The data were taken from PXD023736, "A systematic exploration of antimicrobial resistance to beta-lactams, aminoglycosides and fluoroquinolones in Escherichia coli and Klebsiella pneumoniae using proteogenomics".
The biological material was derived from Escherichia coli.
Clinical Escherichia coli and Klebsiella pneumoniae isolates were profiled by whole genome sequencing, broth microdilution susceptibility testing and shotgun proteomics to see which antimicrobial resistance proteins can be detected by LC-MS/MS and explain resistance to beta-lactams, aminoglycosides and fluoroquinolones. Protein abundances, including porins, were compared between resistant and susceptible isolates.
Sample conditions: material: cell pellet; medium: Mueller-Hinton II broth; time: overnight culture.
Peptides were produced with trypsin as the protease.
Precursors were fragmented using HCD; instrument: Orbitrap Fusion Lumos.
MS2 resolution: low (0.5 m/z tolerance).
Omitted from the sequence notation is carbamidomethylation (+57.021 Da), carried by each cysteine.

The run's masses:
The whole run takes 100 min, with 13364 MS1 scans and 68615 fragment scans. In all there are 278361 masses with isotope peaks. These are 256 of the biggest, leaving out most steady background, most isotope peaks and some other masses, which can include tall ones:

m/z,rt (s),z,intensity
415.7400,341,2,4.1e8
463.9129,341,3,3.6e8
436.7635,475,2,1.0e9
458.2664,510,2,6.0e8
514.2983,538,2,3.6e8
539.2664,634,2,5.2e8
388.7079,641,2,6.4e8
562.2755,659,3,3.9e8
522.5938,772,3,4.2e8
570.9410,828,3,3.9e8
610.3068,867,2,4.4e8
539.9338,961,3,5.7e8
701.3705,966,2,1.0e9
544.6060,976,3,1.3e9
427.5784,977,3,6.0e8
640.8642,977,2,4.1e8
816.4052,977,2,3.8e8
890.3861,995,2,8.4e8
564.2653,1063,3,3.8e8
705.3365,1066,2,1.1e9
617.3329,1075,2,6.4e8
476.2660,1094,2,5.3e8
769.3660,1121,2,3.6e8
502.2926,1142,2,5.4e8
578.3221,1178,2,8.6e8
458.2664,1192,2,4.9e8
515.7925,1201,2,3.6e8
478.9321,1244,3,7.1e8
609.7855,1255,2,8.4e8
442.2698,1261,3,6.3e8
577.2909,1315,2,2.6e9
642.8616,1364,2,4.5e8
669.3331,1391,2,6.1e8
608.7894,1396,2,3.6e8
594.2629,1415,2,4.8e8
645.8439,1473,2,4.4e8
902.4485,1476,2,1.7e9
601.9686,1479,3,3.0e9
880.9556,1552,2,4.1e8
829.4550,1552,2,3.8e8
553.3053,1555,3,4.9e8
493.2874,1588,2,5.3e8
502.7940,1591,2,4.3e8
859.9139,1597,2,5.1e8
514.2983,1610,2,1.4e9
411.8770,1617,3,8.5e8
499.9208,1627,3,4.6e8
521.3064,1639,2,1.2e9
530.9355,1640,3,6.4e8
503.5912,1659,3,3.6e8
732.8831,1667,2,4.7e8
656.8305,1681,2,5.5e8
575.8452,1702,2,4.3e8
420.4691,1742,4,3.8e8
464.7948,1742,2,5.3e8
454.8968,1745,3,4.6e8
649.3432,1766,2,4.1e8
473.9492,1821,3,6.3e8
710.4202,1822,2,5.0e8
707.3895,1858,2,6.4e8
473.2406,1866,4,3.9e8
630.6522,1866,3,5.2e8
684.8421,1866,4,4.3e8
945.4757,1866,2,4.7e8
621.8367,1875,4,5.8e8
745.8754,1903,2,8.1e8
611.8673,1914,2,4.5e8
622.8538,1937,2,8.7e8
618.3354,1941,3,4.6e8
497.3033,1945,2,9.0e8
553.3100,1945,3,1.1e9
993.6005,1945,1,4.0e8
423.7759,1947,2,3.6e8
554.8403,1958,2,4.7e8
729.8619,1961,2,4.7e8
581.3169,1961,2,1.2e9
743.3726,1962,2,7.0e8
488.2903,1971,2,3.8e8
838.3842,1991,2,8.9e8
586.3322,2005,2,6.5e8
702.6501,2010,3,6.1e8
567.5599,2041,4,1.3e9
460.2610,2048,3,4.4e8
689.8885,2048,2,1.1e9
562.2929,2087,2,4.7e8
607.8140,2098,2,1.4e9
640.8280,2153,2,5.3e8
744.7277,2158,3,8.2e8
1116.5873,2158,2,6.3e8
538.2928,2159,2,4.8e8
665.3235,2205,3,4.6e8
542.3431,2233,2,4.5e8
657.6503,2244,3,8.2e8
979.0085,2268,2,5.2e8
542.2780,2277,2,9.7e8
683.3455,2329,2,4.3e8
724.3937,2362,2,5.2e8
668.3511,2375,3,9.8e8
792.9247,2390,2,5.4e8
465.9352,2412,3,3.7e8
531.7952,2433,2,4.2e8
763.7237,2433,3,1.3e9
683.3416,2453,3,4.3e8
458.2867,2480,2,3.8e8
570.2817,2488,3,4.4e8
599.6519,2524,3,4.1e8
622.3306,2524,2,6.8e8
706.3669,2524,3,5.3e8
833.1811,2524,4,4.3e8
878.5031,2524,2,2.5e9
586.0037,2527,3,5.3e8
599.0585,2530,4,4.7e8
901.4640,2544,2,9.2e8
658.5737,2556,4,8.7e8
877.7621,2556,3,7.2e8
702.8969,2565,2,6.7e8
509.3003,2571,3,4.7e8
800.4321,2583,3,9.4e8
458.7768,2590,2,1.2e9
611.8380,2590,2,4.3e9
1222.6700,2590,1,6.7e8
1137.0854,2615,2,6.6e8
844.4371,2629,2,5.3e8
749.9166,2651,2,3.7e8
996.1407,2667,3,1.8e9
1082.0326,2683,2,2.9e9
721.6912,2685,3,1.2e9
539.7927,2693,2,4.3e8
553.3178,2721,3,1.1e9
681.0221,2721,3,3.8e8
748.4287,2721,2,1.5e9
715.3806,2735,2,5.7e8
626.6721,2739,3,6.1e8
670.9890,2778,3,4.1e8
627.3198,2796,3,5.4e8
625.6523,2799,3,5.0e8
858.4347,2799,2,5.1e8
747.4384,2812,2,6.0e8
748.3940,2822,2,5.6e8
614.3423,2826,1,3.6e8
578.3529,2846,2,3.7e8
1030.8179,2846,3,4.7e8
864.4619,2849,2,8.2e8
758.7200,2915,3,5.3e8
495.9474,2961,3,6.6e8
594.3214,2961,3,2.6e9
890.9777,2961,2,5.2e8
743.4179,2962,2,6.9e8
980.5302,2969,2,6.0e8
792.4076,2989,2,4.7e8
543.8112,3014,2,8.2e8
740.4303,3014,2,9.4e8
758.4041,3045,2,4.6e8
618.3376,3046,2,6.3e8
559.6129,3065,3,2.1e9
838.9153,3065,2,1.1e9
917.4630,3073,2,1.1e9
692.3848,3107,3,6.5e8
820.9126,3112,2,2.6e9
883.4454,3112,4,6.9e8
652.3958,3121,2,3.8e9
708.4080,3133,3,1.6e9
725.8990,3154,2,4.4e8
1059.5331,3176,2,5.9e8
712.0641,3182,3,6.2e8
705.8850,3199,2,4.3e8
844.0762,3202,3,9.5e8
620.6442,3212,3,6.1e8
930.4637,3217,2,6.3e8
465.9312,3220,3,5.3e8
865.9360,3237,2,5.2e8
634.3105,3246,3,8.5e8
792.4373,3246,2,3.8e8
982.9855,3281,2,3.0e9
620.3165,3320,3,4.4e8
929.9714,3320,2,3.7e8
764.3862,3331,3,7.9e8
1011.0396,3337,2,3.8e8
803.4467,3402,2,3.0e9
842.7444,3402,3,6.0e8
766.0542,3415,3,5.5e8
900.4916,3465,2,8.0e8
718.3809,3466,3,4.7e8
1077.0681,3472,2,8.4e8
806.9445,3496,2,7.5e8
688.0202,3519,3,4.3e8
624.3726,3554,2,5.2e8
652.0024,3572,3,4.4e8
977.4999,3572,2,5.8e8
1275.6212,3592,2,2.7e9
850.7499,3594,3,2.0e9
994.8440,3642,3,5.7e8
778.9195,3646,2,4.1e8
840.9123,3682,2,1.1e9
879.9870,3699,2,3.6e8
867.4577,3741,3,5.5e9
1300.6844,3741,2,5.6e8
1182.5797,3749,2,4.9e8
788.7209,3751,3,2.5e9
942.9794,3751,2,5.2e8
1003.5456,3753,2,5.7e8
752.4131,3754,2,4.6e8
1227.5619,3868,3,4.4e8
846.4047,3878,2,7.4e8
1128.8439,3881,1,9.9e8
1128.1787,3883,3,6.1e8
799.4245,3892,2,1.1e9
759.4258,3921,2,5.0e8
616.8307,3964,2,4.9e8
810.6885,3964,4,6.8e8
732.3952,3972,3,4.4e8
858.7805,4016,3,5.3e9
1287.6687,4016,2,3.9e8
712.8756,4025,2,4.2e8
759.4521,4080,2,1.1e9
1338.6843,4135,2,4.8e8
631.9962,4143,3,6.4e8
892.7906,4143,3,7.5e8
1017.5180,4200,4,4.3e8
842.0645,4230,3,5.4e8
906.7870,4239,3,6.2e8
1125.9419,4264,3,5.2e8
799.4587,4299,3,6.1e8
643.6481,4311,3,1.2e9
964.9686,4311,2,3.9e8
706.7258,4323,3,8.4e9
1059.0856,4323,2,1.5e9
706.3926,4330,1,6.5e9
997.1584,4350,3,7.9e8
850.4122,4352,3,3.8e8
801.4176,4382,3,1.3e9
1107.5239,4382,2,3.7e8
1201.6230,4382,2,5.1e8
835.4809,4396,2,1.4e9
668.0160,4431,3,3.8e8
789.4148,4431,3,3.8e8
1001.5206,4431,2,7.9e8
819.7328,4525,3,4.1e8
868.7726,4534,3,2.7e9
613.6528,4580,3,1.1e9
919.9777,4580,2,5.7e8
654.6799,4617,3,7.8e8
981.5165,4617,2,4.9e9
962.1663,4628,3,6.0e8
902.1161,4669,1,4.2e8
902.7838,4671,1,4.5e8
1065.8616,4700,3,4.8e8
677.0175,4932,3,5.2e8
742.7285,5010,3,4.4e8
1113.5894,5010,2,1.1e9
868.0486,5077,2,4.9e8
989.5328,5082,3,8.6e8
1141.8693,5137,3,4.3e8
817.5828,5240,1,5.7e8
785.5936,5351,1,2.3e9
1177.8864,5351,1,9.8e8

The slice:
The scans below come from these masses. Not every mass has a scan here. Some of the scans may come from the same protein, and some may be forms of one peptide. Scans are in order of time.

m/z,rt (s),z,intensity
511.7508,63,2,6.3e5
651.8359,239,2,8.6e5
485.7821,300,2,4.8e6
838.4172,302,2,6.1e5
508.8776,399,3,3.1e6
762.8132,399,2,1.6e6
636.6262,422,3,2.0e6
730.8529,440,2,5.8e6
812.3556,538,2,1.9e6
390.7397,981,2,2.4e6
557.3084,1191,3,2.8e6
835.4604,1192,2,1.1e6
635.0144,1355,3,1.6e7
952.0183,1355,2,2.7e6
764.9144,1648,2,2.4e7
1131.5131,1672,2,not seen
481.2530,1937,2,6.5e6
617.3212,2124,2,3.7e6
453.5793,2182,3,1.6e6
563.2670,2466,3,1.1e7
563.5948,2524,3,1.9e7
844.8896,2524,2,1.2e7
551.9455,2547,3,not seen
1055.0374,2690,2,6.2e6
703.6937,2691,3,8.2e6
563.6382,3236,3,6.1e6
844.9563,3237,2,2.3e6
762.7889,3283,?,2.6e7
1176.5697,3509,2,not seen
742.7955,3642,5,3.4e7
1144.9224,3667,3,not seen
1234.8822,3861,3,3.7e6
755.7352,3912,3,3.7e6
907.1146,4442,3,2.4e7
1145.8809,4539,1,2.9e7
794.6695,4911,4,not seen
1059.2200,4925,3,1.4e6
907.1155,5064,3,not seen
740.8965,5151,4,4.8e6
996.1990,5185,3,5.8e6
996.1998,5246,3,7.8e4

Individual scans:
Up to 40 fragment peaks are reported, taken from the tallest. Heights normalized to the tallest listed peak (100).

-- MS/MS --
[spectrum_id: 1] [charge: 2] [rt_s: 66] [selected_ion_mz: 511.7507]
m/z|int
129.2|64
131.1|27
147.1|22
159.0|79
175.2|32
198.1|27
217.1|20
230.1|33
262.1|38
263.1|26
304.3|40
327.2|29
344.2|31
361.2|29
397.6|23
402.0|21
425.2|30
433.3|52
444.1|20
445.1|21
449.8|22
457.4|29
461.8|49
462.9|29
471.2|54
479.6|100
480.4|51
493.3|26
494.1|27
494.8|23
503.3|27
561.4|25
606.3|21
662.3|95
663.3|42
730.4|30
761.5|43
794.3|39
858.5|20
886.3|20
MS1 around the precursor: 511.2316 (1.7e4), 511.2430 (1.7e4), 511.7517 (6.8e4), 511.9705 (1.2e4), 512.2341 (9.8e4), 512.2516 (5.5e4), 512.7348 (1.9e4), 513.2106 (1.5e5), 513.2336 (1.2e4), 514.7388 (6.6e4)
Explained peaks: y1 +R (175.2); y2 +E (304.3); y3 +E (433.3); y4 +K (561.4); y5 +T (662.3); y6 +V (761.5); b2 +M[Oxidation]N (262.1); b3 +V (361.2); y7-NH3 (858.5); b3-NH3 (344.2); y5 13C (663.3)
Sequence: M[Oxidation]NVTKEER
Est. probability: 99%

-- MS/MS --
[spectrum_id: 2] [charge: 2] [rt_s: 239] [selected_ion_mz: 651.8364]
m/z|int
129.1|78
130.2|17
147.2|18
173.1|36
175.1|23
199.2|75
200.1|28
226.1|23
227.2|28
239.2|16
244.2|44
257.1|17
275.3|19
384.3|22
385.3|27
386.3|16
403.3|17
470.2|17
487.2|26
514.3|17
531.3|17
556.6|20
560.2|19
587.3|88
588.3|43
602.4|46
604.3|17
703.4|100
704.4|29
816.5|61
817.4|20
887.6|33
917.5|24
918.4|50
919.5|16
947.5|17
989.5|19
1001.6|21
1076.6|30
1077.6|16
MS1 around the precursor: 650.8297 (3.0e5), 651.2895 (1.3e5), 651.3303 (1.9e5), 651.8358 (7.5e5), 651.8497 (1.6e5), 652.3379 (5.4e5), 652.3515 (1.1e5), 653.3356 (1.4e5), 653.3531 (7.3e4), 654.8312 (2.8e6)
Explained peaks: y1 +K (147.2); y2 +K (275.3); y3 +Q (403.3); y4 +Q (531.3); y5 +A (602.4); y6 +T (703.4); y7 +L (816.5); y8 +A (887.6); y9 +N (1001.6); b2 +GD (173.1); b5 +ENA (487.2); y1-H2O (129.1); y2-H2O (257.1); y3-H2O (385.3); y4-NH3 (514.3); b5-NH3 (470.2); y6 13C (704.4); y7 13C (817.4)
Sequence: GDENALTAQQKK
Est. probability: 99%

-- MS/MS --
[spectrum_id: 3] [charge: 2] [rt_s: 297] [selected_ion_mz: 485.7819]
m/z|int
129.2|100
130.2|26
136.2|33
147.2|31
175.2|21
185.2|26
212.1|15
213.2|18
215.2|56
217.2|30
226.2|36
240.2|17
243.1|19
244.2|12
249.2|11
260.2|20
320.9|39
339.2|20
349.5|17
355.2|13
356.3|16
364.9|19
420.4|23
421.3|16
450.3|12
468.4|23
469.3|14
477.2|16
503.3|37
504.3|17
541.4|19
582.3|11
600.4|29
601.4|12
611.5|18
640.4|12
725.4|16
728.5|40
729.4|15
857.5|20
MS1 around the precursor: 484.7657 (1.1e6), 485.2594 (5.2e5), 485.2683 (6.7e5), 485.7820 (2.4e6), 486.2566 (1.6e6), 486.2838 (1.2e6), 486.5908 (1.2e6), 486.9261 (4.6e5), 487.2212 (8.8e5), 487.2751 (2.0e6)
Explained peaks: y1 +K (147.2); y2 +L (260.2); y5 +DPQ (600.4); y6 +K (728.5); y6(2+) (364.9); y7 +E (857.5); b2 +LE (243.1); y1-H2O (129.2); y5-H2O (582.3); a2 (215.2); y4-NH3 or b4-H2O (468.4); y5 13C (601.4); y6 13C (729.4)
Sequence: LEKDPQLK
Est. probability: 99%

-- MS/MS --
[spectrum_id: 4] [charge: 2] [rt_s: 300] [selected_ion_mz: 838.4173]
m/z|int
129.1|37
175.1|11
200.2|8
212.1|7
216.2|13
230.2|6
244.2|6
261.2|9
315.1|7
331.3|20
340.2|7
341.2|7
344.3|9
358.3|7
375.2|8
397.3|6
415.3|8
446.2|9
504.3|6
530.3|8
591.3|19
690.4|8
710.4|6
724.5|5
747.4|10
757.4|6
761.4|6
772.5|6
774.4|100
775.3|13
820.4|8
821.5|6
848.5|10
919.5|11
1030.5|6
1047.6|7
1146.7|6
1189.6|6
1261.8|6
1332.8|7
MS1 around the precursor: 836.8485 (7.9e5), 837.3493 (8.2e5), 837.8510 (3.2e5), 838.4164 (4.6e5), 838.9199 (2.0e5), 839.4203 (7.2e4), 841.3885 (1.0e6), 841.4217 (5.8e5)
Explained peaks: y2 +NK (261.2); y3 +N (375.2); y4 +E (504.3); y5 +S (591.3); y6 +V (690.4); y7 +A (761.4); y8 +S (848.5); y9 +A (919.5); y10 +Q (1047.6); y11 +V (1146.7); y12 +D (1261.8); y13 +A (1332.8); b2 +SK (216.2); b3 +Q (344.3); b4 +A (415.3); b5 +D (530.3); b7 +VQ (757.4); y1-H2O (129.1); y2-NH3 (244.2); y3-NH3 (358.3); y10-NH3 (1030.5); b4-H2O (397.3)
Sequence: SKQADVQASAVSENNK
Est. probability: 99%

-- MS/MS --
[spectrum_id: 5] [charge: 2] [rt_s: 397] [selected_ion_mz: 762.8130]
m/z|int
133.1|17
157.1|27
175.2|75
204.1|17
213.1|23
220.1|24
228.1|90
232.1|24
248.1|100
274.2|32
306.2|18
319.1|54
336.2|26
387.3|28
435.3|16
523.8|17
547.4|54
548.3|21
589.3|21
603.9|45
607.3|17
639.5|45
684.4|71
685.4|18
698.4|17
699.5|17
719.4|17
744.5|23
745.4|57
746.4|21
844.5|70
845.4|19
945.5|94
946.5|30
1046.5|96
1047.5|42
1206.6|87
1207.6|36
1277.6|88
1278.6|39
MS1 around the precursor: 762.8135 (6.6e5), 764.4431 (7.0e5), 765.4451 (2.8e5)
Explained peaks: y1 +R (175.2); y2 +V (274.2); y3 +I (387.3); y4 +C (547.4); y5 +H (684.4); y6 +C (844.5); y7 +T (945.5); y8 +T (1046.5); y8(2+) (523.8); y9 +C (1206.6); y9(2+) (603.9); y10 +A (1277.6); y10(2+) (639.5); y11(2+) +C (719.4); b2 +SC (248.1); b3 +A (319.1); y1-H2O (157.1); a2 (220.1); y4 13C (548.3); y5 13C (685.4); y6 13C (845.4); y7 13C (946.5); y8 13C (1047.5); y9 13C (1207.6); y10 13C (1278.6)
Sequence: SCACTTCHCIVR
Est. probability: 99%

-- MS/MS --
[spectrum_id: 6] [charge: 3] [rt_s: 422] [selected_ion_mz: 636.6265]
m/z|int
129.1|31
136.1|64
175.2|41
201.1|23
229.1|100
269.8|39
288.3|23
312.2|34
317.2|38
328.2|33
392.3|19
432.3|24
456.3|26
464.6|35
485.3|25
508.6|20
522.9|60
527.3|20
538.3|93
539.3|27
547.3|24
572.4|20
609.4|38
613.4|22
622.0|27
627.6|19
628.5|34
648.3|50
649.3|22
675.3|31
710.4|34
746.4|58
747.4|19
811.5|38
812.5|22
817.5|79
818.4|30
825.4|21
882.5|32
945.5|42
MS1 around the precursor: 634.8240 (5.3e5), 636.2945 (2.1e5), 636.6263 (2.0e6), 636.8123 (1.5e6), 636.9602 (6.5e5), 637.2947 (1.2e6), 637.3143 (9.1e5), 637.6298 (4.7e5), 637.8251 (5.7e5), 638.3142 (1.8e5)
Explained peaks: y1 +R (175.2); y2 +H (312.2); y4 +PE (538.3); y4(2+) (269.8); y5 +A (609.4); y6 +T (710.4); y7 +D (825.4); b5 (648.3); b6 +Y (811.5); b7 +A (882.5); y11-H2O(2+) (622.0); a3 (328.2); b4 or b8(2+) (485.3); Imm-Y (136.1); y4 13C (539.3); b5 13C (649.3)
Sequence: QRAEYYASNDTAPEHR
Est. probability: 99%

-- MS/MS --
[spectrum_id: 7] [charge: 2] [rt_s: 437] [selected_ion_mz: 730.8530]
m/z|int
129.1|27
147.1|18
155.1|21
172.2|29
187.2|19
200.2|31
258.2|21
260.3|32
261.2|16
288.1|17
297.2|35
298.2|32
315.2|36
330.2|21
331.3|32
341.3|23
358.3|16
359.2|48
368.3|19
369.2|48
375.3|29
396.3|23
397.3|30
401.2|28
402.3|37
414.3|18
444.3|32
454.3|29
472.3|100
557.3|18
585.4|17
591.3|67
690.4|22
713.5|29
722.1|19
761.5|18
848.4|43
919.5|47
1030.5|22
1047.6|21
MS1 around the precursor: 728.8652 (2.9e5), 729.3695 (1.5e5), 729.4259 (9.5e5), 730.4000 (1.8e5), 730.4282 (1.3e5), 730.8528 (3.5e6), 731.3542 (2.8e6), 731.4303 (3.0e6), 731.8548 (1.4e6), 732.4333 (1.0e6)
Against scan 4, this peptide measures about 215.13 Da lighter. The peaks in common include scan 4's y2, y3, y5, y6, y7, y8, y9 and y10. Moved by the same mass: scan 4's b4 to 200.2 (b2 here), b5 to 315.2 (b3 here).
Explained peaks: y1 +K (147.1); y2 +N (261.2); y3 +N (375.3); y5 +SE (591.3); y6 +V (690.4); y7 +A (761.5); y8 +S (848.4); y9 +A (919.5); y10 +Q (1047.6); b2 +QA (200.2); b3 +D (315.2); b4 +V (414.3); y1-H2O (129.1); y3-NH3 (358.3); y10-NH3 (1030.5); b3-H2O (297.2); b4-H2O (396.3); b4-NH3 (397.3); a2 (172.2); a6 (585.4); p-H2O(2+) (722.1)
Sequence: QADVQASAVSENNK
Est. probability: 99%

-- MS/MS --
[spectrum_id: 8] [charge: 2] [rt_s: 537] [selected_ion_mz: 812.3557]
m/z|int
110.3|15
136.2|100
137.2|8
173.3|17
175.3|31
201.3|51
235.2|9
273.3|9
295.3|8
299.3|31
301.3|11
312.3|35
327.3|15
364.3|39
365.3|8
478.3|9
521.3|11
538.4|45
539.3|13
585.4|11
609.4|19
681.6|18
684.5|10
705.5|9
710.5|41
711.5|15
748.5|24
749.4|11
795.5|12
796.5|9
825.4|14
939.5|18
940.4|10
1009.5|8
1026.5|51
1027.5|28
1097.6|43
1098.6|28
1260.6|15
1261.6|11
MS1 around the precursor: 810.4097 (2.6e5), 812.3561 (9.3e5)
Compared with scan 6, the neutral mass is about 284.16 Da lighter. The peaks in common include that scan's y1, y2, y4, y5, y6 and y7. Moved by the same mass: scan 6's b5 to 364.3 (b3 here).
Explained peaks: y1 +R (175.3); y2 +H (312.3); y4 +PE (538.4); y5 +A (609.4); y6 +T (710.5); y7 +D (825.4); y8 +N (939.5); y9 +S (1026.5); y10 +A (1097.6); y11 +Y (1260.6); b2 +AE (201.3); b3 +Y (364.3); y2-NH3 (295.3); y4-NH3 (521.3); y9-NH3 (1009.5); a2 (173.3); Imm-H (110.3); Imm-Y (136.2); b3 13C (365.3); y4 13C (539.3); y6 13C (711.5); y8 13C (940.4); y9 13C (1027.5); y10 13C (1098.6); y11 13C (1261.6)
Sequence: AEYYASNDTAPEHR
Est. probability: 99%

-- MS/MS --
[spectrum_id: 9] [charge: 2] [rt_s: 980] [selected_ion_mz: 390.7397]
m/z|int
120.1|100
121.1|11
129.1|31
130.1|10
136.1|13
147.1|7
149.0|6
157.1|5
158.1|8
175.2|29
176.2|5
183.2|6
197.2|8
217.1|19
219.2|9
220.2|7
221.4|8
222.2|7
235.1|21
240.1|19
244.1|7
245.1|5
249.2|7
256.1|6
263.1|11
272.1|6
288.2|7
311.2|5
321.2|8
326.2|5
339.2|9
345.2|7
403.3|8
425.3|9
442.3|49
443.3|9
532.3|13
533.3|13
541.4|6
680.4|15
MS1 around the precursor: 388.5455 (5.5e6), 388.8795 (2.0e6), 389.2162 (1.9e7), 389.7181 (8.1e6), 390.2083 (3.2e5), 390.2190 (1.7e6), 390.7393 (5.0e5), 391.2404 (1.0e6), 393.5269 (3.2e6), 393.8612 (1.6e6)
Explained peaks: y1 +R (175.2); y2 +L (288.2); y3 +G (345.2); y4 +P (442.3); y5 +V (541.4); b2 +[Gln->pyro-Glu]-QK (240.1); b3 +V (339.2); y1-H2O (157.1); y1-NH3 (158.1); y4-NH3 (425.3); b3-H2O (321.2); a3 (311.2); y4 13C (443.3)
Sequence: [Gln->pyro-Glu]-QKVPGLR
Est. probability: 99%

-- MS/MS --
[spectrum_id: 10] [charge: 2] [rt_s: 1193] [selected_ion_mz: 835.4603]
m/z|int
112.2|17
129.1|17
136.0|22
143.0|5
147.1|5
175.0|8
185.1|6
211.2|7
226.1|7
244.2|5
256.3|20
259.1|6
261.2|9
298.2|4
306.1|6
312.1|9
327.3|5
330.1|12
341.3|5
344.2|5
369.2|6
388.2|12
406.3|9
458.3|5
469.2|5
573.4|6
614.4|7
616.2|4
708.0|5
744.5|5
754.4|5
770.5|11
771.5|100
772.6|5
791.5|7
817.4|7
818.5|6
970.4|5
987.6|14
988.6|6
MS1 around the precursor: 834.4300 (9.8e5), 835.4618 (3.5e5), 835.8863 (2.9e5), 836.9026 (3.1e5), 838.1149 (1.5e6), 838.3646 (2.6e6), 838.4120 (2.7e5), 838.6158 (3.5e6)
Explained peaks: y1 +K (147.1); y2 +N (261.2); y7 (791.5); y9 +PV (987.6); y13(2+) (708.0); b2 +AA (143.0); b3 +L (256.3); b4 +L (369.2); y1-H2O (129.1); y2-NH3 (244.2); a4 (341.3); y9 13C (988.6)
Sequence: AALLADKPVSQSDLNK
Est. probability: 99%

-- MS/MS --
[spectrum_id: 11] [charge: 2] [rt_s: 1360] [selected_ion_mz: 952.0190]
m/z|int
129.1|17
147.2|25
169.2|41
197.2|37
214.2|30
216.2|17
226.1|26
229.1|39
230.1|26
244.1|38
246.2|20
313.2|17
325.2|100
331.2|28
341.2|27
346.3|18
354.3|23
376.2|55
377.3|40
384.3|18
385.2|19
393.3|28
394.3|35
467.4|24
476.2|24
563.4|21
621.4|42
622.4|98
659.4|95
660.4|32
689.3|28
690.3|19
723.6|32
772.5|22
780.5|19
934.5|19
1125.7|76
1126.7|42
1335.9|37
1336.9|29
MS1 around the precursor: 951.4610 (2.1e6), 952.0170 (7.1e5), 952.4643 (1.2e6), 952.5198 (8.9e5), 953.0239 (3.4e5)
Explained peaks: y1 +K (147.2); y3 +AQ (346.3); y6 +PTD (659.4); y7 +L (772.5); y10 +PQK (1125.7); y10(2+) (563.4); y12 +PI (1335.9); b2 +NE (244.1); b3 +P (341.2); y1-H2O (129.1); b2-H2O (226.1); a2 (216.2); a3 (313.2); y6 13C (660.4); y10 13C (1126.7); y12 13C (1336.9)
Sequence: NEPVQPIPQKLPTDAQK
Est. probability: 99%

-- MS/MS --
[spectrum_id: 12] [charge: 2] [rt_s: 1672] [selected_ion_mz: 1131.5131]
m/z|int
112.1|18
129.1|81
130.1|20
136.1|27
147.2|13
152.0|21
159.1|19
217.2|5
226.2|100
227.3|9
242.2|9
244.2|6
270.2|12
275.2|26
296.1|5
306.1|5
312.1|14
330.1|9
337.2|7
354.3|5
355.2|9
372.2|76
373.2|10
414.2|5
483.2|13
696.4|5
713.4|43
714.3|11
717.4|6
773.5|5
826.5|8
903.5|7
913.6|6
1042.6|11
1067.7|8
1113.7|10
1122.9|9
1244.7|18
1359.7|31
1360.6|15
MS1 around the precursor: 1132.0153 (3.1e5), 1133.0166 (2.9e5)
Explained peaks: y1 +Q (147.2); y2 +K (275.2); y3 +P (372.2); y6 +SEE (717.4); y7 +W (903.5); b2 +RI (270.2); b7 (713.4); b8 +L (826.5); b9 +S (913.6); b10 +E (1042.6); b12 +SD (1244.7); b13 +D (1359.7); b14(2+) +W (773.5); y3-H2O (354.3); y3-NH3 (355.2); y4-H2O (483.2); b7-NH3 (696.4); a2 (242.2); a1 or y1-H2O (129.1); p-H2O(2+) (1122.9); Imm-W (159.1); y3 13C (373.2); b7 13C (714.3); b13 13C (1360.6)
Sequence: RIPSSGDLSESDDWSEEPKQ
Est. probability: 99%

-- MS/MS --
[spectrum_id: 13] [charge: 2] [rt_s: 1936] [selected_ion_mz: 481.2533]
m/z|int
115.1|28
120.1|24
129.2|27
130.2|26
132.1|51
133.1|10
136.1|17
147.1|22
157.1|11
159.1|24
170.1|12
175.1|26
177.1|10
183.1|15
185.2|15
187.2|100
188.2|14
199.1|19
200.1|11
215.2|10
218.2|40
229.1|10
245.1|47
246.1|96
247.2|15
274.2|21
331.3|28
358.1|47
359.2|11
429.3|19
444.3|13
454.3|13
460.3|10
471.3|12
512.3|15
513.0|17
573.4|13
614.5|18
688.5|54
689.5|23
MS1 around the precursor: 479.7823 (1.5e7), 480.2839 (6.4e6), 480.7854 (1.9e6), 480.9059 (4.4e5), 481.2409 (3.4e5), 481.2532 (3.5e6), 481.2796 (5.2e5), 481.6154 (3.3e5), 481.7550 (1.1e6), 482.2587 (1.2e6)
Explained peaks: y1 +K (147.1); y2 +A (218.2); y3 +I (331.3); y4 +I (444.3); y5 +E (573.4); y6 +D (688.5); b2 +SW (274.2); y1-H2O (129.2); a2 (246.1); Imm-W (159.1); y6 13C (689.5)
Sequence: SWDEIIAK
Est. probability: 99%

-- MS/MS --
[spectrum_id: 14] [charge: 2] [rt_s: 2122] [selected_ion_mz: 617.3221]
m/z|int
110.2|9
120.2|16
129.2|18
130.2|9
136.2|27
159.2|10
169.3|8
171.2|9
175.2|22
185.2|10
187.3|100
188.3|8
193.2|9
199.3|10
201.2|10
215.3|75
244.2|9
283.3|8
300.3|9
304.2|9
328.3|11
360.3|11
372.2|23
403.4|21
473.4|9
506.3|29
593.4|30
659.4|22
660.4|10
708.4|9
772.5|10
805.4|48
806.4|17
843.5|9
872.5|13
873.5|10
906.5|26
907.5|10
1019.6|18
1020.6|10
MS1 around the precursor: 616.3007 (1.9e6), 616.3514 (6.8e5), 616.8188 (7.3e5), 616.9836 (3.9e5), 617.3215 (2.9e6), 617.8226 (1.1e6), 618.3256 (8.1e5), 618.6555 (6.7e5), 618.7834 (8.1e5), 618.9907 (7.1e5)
Explained peaks: y4 (506.3); y5 +S (593.4); y6 +D (708.4); y7 +P (805.4); y7(2+) (403.4); y8 +T (906.5); y9 +I (1019.6); b2 +TL (215.3); b3 +I (328.3); y1-H2O (129.2); y2-H2O (244.2); a2 (187.3); a3 (300.3); Imm-F (120.2); y7 13C (806.4); y8 13C (907.5); y9 13C (1020.6)
Sequence: TLITPDSPFDK
Est. probability: 99%

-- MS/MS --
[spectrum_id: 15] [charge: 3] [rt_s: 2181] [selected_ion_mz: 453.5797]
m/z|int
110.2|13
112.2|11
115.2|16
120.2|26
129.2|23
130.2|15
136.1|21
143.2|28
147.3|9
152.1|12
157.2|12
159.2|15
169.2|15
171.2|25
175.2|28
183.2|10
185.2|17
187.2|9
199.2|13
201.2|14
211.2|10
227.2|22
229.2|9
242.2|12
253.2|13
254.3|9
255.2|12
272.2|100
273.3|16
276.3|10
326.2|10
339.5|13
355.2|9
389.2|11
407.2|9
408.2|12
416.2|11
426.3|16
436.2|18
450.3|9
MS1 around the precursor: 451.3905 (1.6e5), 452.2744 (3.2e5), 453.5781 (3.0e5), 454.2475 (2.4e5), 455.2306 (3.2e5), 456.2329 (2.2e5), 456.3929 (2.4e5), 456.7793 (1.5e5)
Explained peaks: y1 +R (175.2); y2 +P (272.2); y7(2+) (436.2); b2 +VA (171.2); Imm-H (110.2); Imm-F (120.2); Imm-Y (136.1)
Sequence: VALGFALYHDPR
Est. probability: 90%

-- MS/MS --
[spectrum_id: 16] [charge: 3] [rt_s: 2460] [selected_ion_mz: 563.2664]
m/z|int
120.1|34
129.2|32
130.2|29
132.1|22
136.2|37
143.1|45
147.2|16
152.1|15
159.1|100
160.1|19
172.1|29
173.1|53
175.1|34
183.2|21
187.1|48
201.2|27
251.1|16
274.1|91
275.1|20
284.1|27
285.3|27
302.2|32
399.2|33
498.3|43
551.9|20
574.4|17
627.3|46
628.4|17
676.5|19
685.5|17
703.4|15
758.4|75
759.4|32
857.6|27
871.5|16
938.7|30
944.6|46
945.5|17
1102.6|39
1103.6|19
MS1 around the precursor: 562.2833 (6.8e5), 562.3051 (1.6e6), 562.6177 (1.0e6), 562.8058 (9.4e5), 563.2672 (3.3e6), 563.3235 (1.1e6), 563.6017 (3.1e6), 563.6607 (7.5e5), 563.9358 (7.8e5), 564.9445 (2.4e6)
Explained peaks: y1 +R (175.1); y3 +SH (399.2); y4 +V (498.3); y5 +E (627.3); y6 +M (758.4); y7 +V (857.6); y8 +S (944.6); y10 +GT (1102.6); y10(2+) (551.9); b2 +DW (302.2); b2-H2O (284.1); a2 (274.1); Imm-W (159.1); y5 13C (628.4); y6 13C (759.4); y8 13C (945.5); y10 13C (1103.6)
Sequence: DWNGLGTSVMEVSHR
Est. probability: 99%

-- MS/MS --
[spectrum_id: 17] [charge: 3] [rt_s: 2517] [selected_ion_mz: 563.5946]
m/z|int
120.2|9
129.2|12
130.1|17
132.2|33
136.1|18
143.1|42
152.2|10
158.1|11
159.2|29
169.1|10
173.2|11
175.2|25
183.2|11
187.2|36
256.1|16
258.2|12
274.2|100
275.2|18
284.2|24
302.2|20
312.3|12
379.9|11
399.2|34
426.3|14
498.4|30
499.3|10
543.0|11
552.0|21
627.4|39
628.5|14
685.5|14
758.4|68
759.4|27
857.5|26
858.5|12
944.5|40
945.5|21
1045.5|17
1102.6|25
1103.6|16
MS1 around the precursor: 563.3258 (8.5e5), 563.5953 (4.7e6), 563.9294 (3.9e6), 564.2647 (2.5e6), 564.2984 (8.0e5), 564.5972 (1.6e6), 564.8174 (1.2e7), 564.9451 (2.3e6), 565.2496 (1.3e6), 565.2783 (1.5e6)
Compared with scan 16, this peptide measures about 0.98 Da heavier. The peaks in common include scan 16's y3, y4, y5, y6, y7, y8, y10 and y10(2+).
Explained peaks: y1 +R (175.2); y2 +H (312.3); y3 +S (399.2); y4 +V (498.4); y5 +E (627.4); y6 +M (758.4); y6(2+) (379.9); y7 +V (857.5); y8 +S (944.5); y9 +T (1045.5); y10 +G (1102.6); y10(2+) (552.0); b2 +DW (302.2); y1-NH3 (158.1); y10-H2O(2+) (543.0); y13-H2O(2+) (685.5); b2-H2O (284.2); a2 (274.2); Imm-W (159.2); y4 13C (499.3); y5 13C (628.5); y6 13C (759.4); y7 13C (858.5); y8 13C (945.5); y10 13C (1103.6)
Sequence: DWN[Deamidated]GLGTSVMEVSHR
Est. probability: 90%

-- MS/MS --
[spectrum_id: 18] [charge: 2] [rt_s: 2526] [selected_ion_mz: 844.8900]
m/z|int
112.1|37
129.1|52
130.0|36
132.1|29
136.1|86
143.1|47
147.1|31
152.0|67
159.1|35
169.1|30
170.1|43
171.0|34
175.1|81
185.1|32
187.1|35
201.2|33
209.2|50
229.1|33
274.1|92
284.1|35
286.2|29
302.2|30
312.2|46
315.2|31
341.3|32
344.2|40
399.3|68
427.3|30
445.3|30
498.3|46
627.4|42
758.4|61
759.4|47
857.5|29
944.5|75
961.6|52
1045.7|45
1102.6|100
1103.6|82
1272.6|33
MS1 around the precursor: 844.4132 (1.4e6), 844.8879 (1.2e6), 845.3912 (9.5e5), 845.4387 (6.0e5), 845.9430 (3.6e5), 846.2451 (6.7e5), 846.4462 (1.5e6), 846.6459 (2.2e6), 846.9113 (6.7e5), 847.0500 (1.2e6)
Explained peaks: y1 +R (175.1); y2 +H (312.2); y3 +S (399.3); y4 +V (498.3); y5 +E (627.4); y6 +M (758.4); y7 +V (857.5); y8 +S (944.5); y9 +T (1045.7); y10 +G (1102.6); y12 +GL (1272.6); b2 +DW (302.2); b2-H2O (284.1); a2 (274.1); Imm-W (159.1); y10 13C (1103.6)
Sequence: DWN[Deamidated]GLGTSVMEVSHR
Est. probability: 40%

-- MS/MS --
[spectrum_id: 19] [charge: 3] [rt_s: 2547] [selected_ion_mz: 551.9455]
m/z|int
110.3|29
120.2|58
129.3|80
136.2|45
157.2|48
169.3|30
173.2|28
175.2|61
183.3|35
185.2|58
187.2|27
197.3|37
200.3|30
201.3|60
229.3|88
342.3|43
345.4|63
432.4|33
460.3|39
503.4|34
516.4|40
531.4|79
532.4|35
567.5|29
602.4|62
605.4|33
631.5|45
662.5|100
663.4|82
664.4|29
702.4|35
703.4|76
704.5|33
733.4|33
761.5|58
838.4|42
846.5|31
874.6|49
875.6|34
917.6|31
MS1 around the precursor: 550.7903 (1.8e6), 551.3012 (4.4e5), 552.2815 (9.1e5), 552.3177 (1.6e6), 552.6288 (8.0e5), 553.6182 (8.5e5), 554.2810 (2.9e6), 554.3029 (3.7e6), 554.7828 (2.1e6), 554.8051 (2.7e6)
Explained peaks: y1 +R (175.2); y3 +IG (345.4); y3(2+) (173.2); y4 +D (460.3); y5 +A (531.4); y6 +A (602.4); y7 +T (703.4); b7 (838.4); y1-H2O (157.2); b3-H2O(2+) (187.2); Imm-F (120.2); y5 13C (532.4); y7 13C (704.5)
Sequence: KDFNFGEITAADIGR
Est. probability: 99%

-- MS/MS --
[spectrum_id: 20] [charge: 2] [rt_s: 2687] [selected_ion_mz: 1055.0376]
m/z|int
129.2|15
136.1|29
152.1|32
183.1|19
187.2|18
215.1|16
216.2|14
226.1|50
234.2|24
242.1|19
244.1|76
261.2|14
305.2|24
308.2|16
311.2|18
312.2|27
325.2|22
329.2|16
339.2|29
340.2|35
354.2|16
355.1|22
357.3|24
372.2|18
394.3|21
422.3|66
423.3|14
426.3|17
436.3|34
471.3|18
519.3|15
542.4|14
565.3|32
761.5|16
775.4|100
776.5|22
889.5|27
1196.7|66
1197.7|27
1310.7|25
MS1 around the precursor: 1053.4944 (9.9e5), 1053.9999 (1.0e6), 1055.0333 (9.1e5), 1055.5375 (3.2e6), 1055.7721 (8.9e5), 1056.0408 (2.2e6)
Explained peaks: y2 +SK (234.2); y3 +A (305.2); y4 +M (436.3); y5 +E (565.3); y7 +PI (775.4); y8 +N (889.5); y11 +PPL (1196.7); y13 +GG (1310.7); b3 +AAT (244.1); b4 +L (357.3); y1-H2O (129.2); b3-H2O (226.1); b4-H2O (339.2); a4 (329.2); y7 13C (776.5); y11 13C (1197.7)
Sequence: AATLQDQAGGPPLNPIEMASK
Est. probability: 99%

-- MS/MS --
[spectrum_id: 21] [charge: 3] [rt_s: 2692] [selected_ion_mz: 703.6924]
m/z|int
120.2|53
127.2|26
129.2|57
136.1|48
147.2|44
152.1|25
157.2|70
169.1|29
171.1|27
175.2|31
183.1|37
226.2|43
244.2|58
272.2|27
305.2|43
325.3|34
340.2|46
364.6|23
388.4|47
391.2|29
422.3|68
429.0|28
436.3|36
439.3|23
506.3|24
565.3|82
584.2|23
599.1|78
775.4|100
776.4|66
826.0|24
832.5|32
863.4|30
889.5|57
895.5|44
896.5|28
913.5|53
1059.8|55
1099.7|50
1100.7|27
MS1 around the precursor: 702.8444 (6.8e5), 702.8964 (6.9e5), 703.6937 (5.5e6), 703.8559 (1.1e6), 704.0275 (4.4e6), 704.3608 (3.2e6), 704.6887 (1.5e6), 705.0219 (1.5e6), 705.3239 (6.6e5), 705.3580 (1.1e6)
The same neutral mass as scan 20, at another charge and at about the same time. Recurring here: that scan's b3, y3, y4, y5, y7 and y8.
Explained peaks: y1 +K (147.2); y3 +AS (305.2); y4 +M (436.3); y5 +E (565.3); y7 +PI (775.4); y7(2+) (388.4); y8 +N (889.5); y10 +PL (1099.7); y11(2+) +P (599.1); b3 +AAT (244.2); b10 (913.5); b3-H2O (226.2); y10 13C (1100.7)
Sequence: AATLQDQAGGPPLNPIEMASK
Est. probability: 90%

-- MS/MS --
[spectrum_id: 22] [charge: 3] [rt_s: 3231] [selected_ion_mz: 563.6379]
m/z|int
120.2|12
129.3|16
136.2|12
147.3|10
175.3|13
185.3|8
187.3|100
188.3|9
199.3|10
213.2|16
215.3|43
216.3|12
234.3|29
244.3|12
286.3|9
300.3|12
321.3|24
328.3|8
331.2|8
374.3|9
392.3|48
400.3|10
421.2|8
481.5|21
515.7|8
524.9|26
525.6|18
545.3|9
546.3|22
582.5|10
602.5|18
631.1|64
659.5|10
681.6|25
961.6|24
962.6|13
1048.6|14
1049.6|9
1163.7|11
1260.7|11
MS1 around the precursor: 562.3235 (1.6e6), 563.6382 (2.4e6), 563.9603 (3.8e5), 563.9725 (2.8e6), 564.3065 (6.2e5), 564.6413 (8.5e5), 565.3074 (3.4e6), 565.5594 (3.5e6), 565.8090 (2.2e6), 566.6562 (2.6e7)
Relative to scan 14, the neutral mass is about 455.26 Da heavier. The peaks in common include scan 14's b3. Shifted by that mass, divided by the ion's charge: that scan's y4 to 961.6 (y7 here), y5 to 1048.6 (y8 here), y6 to 1163.7 (y9 here), y7 to 1260.7 (y10 here), y7(2+) to 631.1 (y10(2+) here).
Explained peaks: y1 +R (175.3); y4 +KWL (602.5); y7 +PFD (961.6); y7(2+) (481.5); y8 +S (1048.6); y8(2+) (524.9); y9 +D (1163.7); y9(2+) (582.5); y10 +P (1260.7); y10(2+) (631.1); y10(3+) (421.2); y11(2+) +T (681.6); b3 +TLI (328.3); y8-H2O(2+) (515.7); a2 (187.3); a3 (300.3); b2 or b4(2+) (215.3); y7(3+) or b6(2+) (321.3); Imm-F (120.2); y7 13C (962.6); y8 13C (1049.6)
Sequence: TLITPDSPFDKWLR
Est. probability: 99%

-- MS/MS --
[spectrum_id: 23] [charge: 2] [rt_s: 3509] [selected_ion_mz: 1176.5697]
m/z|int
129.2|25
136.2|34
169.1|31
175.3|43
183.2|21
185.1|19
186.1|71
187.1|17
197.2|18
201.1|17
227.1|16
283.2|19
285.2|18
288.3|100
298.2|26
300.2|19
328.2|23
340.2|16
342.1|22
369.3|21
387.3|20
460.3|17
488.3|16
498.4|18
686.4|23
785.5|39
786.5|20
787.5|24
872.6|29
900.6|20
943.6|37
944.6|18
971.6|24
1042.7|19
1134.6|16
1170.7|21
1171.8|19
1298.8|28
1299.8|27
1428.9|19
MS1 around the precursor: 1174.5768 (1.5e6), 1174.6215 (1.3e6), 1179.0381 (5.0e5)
Explained peaks: none
Sequence: unidentified

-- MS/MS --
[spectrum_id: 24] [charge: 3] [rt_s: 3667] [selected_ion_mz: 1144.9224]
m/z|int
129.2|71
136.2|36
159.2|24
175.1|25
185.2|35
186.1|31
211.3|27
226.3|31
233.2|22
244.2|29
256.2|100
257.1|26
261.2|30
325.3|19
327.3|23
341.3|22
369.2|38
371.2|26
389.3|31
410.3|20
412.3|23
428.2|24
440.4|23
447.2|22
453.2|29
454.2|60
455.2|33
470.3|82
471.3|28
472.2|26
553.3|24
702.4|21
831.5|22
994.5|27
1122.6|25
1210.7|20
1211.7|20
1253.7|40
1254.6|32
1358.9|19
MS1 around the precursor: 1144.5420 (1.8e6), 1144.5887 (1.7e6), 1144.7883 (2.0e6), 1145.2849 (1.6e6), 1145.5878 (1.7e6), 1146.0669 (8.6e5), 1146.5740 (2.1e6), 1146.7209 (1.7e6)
Explained peaks: y1 +R (175.1); y4 +PPT (470.3); y6 +TM (702.4); y7 +E (831.5); y8 +Y (994.5); y9 +Q (1122.6); y10 +M (1253.7); b3 +AAL (256.2); b4 +L (369.2); b4(2+) (185.2); b5 +A (440.4); y4-NH3 (453.2); b22-H2O(2+) (1210.7); a4 (341.3); a5 (412.3); Imm-Y (136.2); Imm-W (159.2); y4 13C (471.3); y10 13C (1254.6)
Sequence: AALLADKPVSQSDLNKIEWVMQYETMPPTR at M+1
Est. probability: 85%

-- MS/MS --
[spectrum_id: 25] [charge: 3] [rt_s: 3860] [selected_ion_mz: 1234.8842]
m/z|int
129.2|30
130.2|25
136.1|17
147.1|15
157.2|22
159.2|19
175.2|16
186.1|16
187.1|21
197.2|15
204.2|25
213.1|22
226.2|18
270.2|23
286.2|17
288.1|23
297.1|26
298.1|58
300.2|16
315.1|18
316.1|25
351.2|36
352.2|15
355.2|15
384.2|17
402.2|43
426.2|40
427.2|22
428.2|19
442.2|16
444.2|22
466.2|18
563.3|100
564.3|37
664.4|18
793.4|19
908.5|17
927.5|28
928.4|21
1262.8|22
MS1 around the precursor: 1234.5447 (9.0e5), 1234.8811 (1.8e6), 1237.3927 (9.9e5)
Explained peaks: y1 +K (147.1); y2 +G (204.2); y3 +F (351.2); y4 +D (466.2); y5 +P (563.3); y6 +T (664.4); y7 +E (793.4); y8 +D (908.5); b2 +EW (316.1); b3 +Q (444.2); y1-H2O (129.2); y2-H2O (186.1); y2-NH3 (187.1); b2-H2O (298.1); b3-H2O (426.2); a2 (288.1); Imm-Y (136.1); Imm-W (159.2); y5 13C (564.3)
Sequence: EWQLSDNAAYMHYCPNETIDGIAIDETPDFGK at M+2
Est. probability: 80%
Close rivals: EWQLSDN[Deamidated]AAYMHYCPNETIDGIAIDETPDFGK at M+1 [5%]
Either deamidation, or the instrument picked a heavier isotope.

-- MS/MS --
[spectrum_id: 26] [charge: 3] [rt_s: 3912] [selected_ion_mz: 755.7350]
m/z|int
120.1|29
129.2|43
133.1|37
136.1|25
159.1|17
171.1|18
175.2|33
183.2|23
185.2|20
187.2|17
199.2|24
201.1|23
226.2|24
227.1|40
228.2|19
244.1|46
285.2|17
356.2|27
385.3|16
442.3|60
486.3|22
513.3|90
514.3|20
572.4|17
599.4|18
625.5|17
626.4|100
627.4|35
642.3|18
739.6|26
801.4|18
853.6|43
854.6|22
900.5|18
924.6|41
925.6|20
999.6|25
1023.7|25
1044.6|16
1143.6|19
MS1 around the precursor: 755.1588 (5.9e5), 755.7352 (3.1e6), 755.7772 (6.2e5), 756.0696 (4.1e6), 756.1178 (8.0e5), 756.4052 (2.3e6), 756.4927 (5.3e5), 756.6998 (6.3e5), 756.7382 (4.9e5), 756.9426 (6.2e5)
Explained peaks: y1 +R (175.2); y3 +PL (385.3); y4 +G (442.3); y5 +A (513.3); y6 +L (626.4); y7 +I (739.6); y8 +N (853.6); y9 +A (924.6); y10 +V (1023.7); b2 +DQ (244.1); b3(2+) +P (171.1); b9 (1044.6); b10 +V (1143.6); b10(2+) (572.4); b2-H2O (226.2); b2-NH3 (227.1); b5 or y17(3+) (599.4); y5 13C (514.3); y6 13C (627.4); y8 13C (854.6); y9 13C (925.6)
Sequence: DQPEEMKADVVVANILAGPLR
Est. probability: 99%

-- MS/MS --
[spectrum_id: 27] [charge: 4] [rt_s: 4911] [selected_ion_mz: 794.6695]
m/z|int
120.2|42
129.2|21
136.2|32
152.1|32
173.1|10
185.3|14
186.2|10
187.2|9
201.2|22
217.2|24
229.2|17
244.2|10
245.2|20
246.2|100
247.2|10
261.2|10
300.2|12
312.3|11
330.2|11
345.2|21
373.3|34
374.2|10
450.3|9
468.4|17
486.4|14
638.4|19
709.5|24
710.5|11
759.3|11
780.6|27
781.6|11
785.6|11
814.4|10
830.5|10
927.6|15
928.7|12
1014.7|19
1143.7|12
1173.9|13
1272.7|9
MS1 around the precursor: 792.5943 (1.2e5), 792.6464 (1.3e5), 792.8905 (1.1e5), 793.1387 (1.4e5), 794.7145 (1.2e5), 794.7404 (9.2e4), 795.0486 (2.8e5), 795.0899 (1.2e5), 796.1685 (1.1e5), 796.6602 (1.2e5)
Explained peaks: y4 (468.4); y6 +GL (638.4); y7 +A (709.5); y8 +A (780.6); y9 +F (927.6); y10 +S (1014.7); y11 +E (1143.7); y12 +E (1272.7); y21(3+) (759.3); y22(2+) +A (1173.9); b2 +MN (246.2); b3 +V (345.2); b3(2+) (173.1); b7 (830.5); y1-H2O (129.2); y4-H2O (450.3); b2-NH3 (229.2); Imm-F (120.2); y7 13C (710.5); y8 13C (781.6); y9 13C (928.7)
Sequence: MNVPFQLADSALDKLFLEESFAAGLHALK
Est. probability: 90%

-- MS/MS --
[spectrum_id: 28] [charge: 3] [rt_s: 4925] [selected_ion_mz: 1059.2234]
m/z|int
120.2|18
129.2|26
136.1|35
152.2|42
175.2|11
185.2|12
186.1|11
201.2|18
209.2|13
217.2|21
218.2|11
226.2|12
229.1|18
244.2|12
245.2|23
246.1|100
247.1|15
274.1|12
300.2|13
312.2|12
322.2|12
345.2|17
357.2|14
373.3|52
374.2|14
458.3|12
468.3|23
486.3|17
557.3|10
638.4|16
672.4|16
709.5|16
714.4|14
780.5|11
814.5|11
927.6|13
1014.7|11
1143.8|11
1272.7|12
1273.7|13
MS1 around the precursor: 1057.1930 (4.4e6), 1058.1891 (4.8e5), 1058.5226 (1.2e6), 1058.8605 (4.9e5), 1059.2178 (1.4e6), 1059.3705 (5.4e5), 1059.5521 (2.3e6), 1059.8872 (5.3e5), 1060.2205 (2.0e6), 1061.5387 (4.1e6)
Same neutral mass as scan 27, in a different charge state and at about the same time. The peaks in common include that scan's y4, y6, y7, y8, y9, y10, y11 and y12.
Explained peaks: y4 (468.3); y6 +GL (638.4); y7 +A (709.5); y8 +A (780.5); y9 +F (927.6); y10 +S (1014.7); y11 +E (1143.8); y12 +E (1272.7); b2 +MN (246.1); b3 +V (345.2); y1-H2O (129.2); b2-NH3 (229.1); Imm-F (120.2)
Sequence: MNVPFQLADSALDKLFLEESFAAGLHALK
Est. probability: 90%

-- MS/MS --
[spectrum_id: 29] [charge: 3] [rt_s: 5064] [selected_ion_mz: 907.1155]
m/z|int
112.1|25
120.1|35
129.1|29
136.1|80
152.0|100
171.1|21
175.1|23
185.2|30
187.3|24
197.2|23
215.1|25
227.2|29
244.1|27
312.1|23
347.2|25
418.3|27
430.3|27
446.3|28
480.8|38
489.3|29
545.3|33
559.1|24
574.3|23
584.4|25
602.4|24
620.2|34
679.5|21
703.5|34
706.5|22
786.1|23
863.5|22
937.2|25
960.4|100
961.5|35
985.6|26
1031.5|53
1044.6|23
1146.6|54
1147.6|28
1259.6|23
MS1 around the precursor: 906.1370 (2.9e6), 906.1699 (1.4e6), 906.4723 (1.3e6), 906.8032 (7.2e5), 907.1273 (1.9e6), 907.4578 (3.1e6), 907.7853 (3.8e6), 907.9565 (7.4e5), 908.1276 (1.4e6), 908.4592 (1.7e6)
Explained peaks: none
Sequence: unassigned

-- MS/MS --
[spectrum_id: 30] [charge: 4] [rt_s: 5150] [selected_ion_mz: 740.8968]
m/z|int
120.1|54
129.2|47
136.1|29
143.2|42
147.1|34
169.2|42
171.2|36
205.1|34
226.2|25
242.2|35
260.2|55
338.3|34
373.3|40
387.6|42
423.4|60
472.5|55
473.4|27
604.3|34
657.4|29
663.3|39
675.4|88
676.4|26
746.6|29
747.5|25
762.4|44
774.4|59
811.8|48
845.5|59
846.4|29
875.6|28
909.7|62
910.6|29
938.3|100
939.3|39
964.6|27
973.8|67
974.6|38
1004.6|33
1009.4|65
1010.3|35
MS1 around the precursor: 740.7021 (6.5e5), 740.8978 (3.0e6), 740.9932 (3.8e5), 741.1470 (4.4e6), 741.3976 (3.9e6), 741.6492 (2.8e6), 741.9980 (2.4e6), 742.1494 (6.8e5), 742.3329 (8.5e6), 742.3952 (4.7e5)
Explained peaks: y1 +K (147.1); y2 +L (260.2); y3 +I (373.3); y4 +V (472.5); y8 (964.6); y16(2+) (909.7); y17(2+) +G (938.3); y18(2+) +A (973.8); y19(2+) +A (1009.4); b2 +FG (205.1); b7 (604.3); b8 +A (675.4); b9 +V (774.4); b10 +A (845.5); y1-H2O (129.2); y2-H2O (242.2); b8-H2O (657.4); Imm-F (120.1); b8 13C (676.4); b10 13C (846.4)
Sequence: FGVSAAAAVAVAAGPVEAAEEKTEFDVILK
Est. probability: 99%

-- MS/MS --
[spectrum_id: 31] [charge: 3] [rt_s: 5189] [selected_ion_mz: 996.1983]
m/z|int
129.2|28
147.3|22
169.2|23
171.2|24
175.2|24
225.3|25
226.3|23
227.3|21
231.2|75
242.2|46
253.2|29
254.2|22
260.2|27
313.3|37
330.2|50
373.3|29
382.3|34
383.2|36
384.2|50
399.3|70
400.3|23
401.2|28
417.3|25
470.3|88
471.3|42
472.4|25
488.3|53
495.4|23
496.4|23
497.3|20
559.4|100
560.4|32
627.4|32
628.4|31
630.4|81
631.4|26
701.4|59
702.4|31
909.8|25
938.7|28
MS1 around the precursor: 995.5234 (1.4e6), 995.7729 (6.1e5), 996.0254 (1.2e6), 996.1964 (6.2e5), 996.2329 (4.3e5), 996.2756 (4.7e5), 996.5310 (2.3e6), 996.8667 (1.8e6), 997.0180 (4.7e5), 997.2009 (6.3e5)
Explained peaks: y1 +K (147.3); y2 +L (260.2); y3 +I (373.3); y4 +V (472.4); y16(2+) (909.8); b2 +[Delta:H(2)C(2)]-FG (231.2); b3 +V (330.2); b4 +S (417.3); b5 +A (488.3); b6 +A (559.4); b7 +A (630.4); b8 +A (701.4); y1-H2O (129.2); y2-H2O (242.2); b4-H2O (399.3); b5-H2O (470.3); b4-H2O 13C (400.3); b6 13C (560.4); b7 13C (631.4); b8 13C (702.4)
Sequence: [Delta:H(2)C(2)]-FGVSAAAAVAVAAGPVEAAEEKTEFDVILK
Est. probability: 40%

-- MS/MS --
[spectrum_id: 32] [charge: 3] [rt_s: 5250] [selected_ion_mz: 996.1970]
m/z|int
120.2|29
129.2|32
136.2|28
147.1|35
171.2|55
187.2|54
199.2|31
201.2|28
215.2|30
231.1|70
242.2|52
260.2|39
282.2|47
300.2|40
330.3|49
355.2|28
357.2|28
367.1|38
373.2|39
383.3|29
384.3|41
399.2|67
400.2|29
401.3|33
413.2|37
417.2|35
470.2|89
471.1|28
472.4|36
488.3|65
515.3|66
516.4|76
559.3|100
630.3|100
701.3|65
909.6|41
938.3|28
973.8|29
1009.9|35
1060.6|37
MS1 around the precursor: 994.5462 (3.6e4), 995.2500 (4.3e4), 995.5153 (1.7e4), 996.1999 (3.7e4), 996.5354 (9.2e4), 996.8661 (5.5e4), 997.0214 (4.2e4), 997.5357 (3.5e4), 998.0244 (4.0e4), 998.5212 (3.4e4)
Explained peaks: y1 +K (147.1); y2 +L (260.2); y3 +I (373.2); y3(2+) (187.2); y4 +V (472.4); y16(2+) (909.6); y17(2+) +G (938.3); y18(2+) +A (973.8); b2 +[Delta:H(2)C(2)]-FG (231.1); b3 +V (330.3); b4 +S (417.2); b5 +A (488.3); b6 +A (559.3); b7 +A (630.3); b8 +A (701.3); y1-H2O (129.2); y2-H2O (242.2); y3-H2O (355.2); b4-H2O (399.2); Imm-F (120.2)
Sequence: [Delta:H(2)C(2)]-FGVSAAAAVAVAAGPVEAAEEKTEFDVILK
Est. probability: 40%

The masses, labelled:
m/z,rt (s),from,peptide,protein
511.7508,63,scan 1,M[Oxidation]NVTKEER,ccp
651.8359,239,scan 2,GDENALTAQQKK,ccp
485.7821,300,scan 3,LEKDPQLK,ccp
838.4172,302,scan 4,SKQADVQASAVSENNK,ccp
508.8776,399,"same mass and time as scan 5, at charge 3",SCACTTCHCIVR,fdx
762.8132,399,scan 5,SCACTTCHCIVR,fdx
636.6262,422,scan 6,QRAEYYASNDTAPEHR,ccp
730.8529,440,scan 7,QADVQASAVSENNK,ccp
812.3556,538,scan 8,AEYYASNDTAPEHR,ccp
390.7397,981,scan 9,[Gln->pyro-Glu]-QKVPGLR,ccp
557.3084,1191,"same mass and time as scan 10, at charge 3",AALLADKPVSQSDLNK,ccp
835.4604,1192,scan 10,AALLADKPVSQSDLNK,ccp
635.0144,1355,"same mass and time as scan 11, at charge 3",NEPVQPIPQKLPTDAQK,ccp
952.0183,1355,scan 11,NEPVQPIPQKLPTDAQK,ccp
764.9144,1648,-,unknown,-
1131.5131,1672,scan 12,RIPSSGDLSESDDWSEEPKQ,yacG
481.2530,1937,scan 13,SWDEIIAK,ccp
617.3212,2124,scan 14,TLITPDSPFDK,ccp
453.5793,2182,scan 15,VALGFALYHDPR,ccp
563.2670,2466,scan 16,DWNGLGTSVMEVSHR,serC
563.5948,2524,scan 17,DWN[Deamidated]GLGTSVMEVSHR,serC
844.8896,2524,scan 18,DWN[Deamidated]GLGTSVMEVSHR (only a guess),"serC, if the peptide is right"
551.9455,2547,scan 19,KDFNFGEITAADIGR,ccp
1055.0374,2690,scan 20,AATLQDQAGGPPLNPIEMASK,ccp
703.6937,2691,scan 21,AATLQDQAGGPPLNPIEMASK,ccp
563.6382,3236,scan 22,TLITPDSPFDKWLR,ccp
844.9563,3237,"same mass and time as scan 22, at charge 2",TLITPDSPFDKWLR,ccp
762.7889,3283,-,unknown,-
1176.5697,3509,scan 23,unknown,-
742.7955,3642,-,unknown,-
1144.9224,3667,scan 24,AALLADKPVSQSDLNKIEWVMQYETMPPTR at M+1,ccp
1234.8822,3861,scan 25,EWQLSDNAAYMHYCPNETIDGIAIDETPDFGK at M+2 (uncertain),serC
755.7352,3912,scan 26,DQPEEMKADVVVANILAGPLR,prmA
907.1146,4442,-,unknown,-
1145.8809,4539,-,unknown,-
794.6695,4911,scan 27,MNVPFQLADSALDKLFLEESFAAGLHALK,serC
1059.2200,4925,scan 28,MNVPFQLADSALDKLFLEESFAAGLHALK,serC
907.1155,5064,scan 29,unknown,-
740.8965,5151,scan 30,FGVSAAAAVAVAAGPVEAAEEKTEFDVILK,rplL
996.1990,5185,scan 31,[Delta:H(2)C(2)]-FGVSAAAAVAVAAGPVEAAEEKTEFDVILK (only a guess),"rplL, if the peptide is right"
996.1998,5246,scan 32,[Delta:H(2)C(2)]-FGVSAAAAVAVAAGPVEAAEEKTEFDVILK (only a guess),"rplL, if the peptide is right"

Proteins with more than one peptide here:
- Scans 1, 2, 3, 4, 6, 7, 8, 9, 10, 11, 13, 14, 15, 19, 20, 21, 22 and 24: 17 peptides of Cytochrome c peroxidase Ccp (ccp, P37197). These scans cover residues 34-49, 100-129, 154-198, 254-290, 316-341, 372-394 and 399-405 of its 465 residues.
- Scans 16, 17, 25, 27 and 28: 3 peptides of Phosphoserine aminotransferase (serC, Q8XEA7). These scans cover residues 28-42, 136-167 and 298-326 of its 362 residues. Scan 18 may belong here too.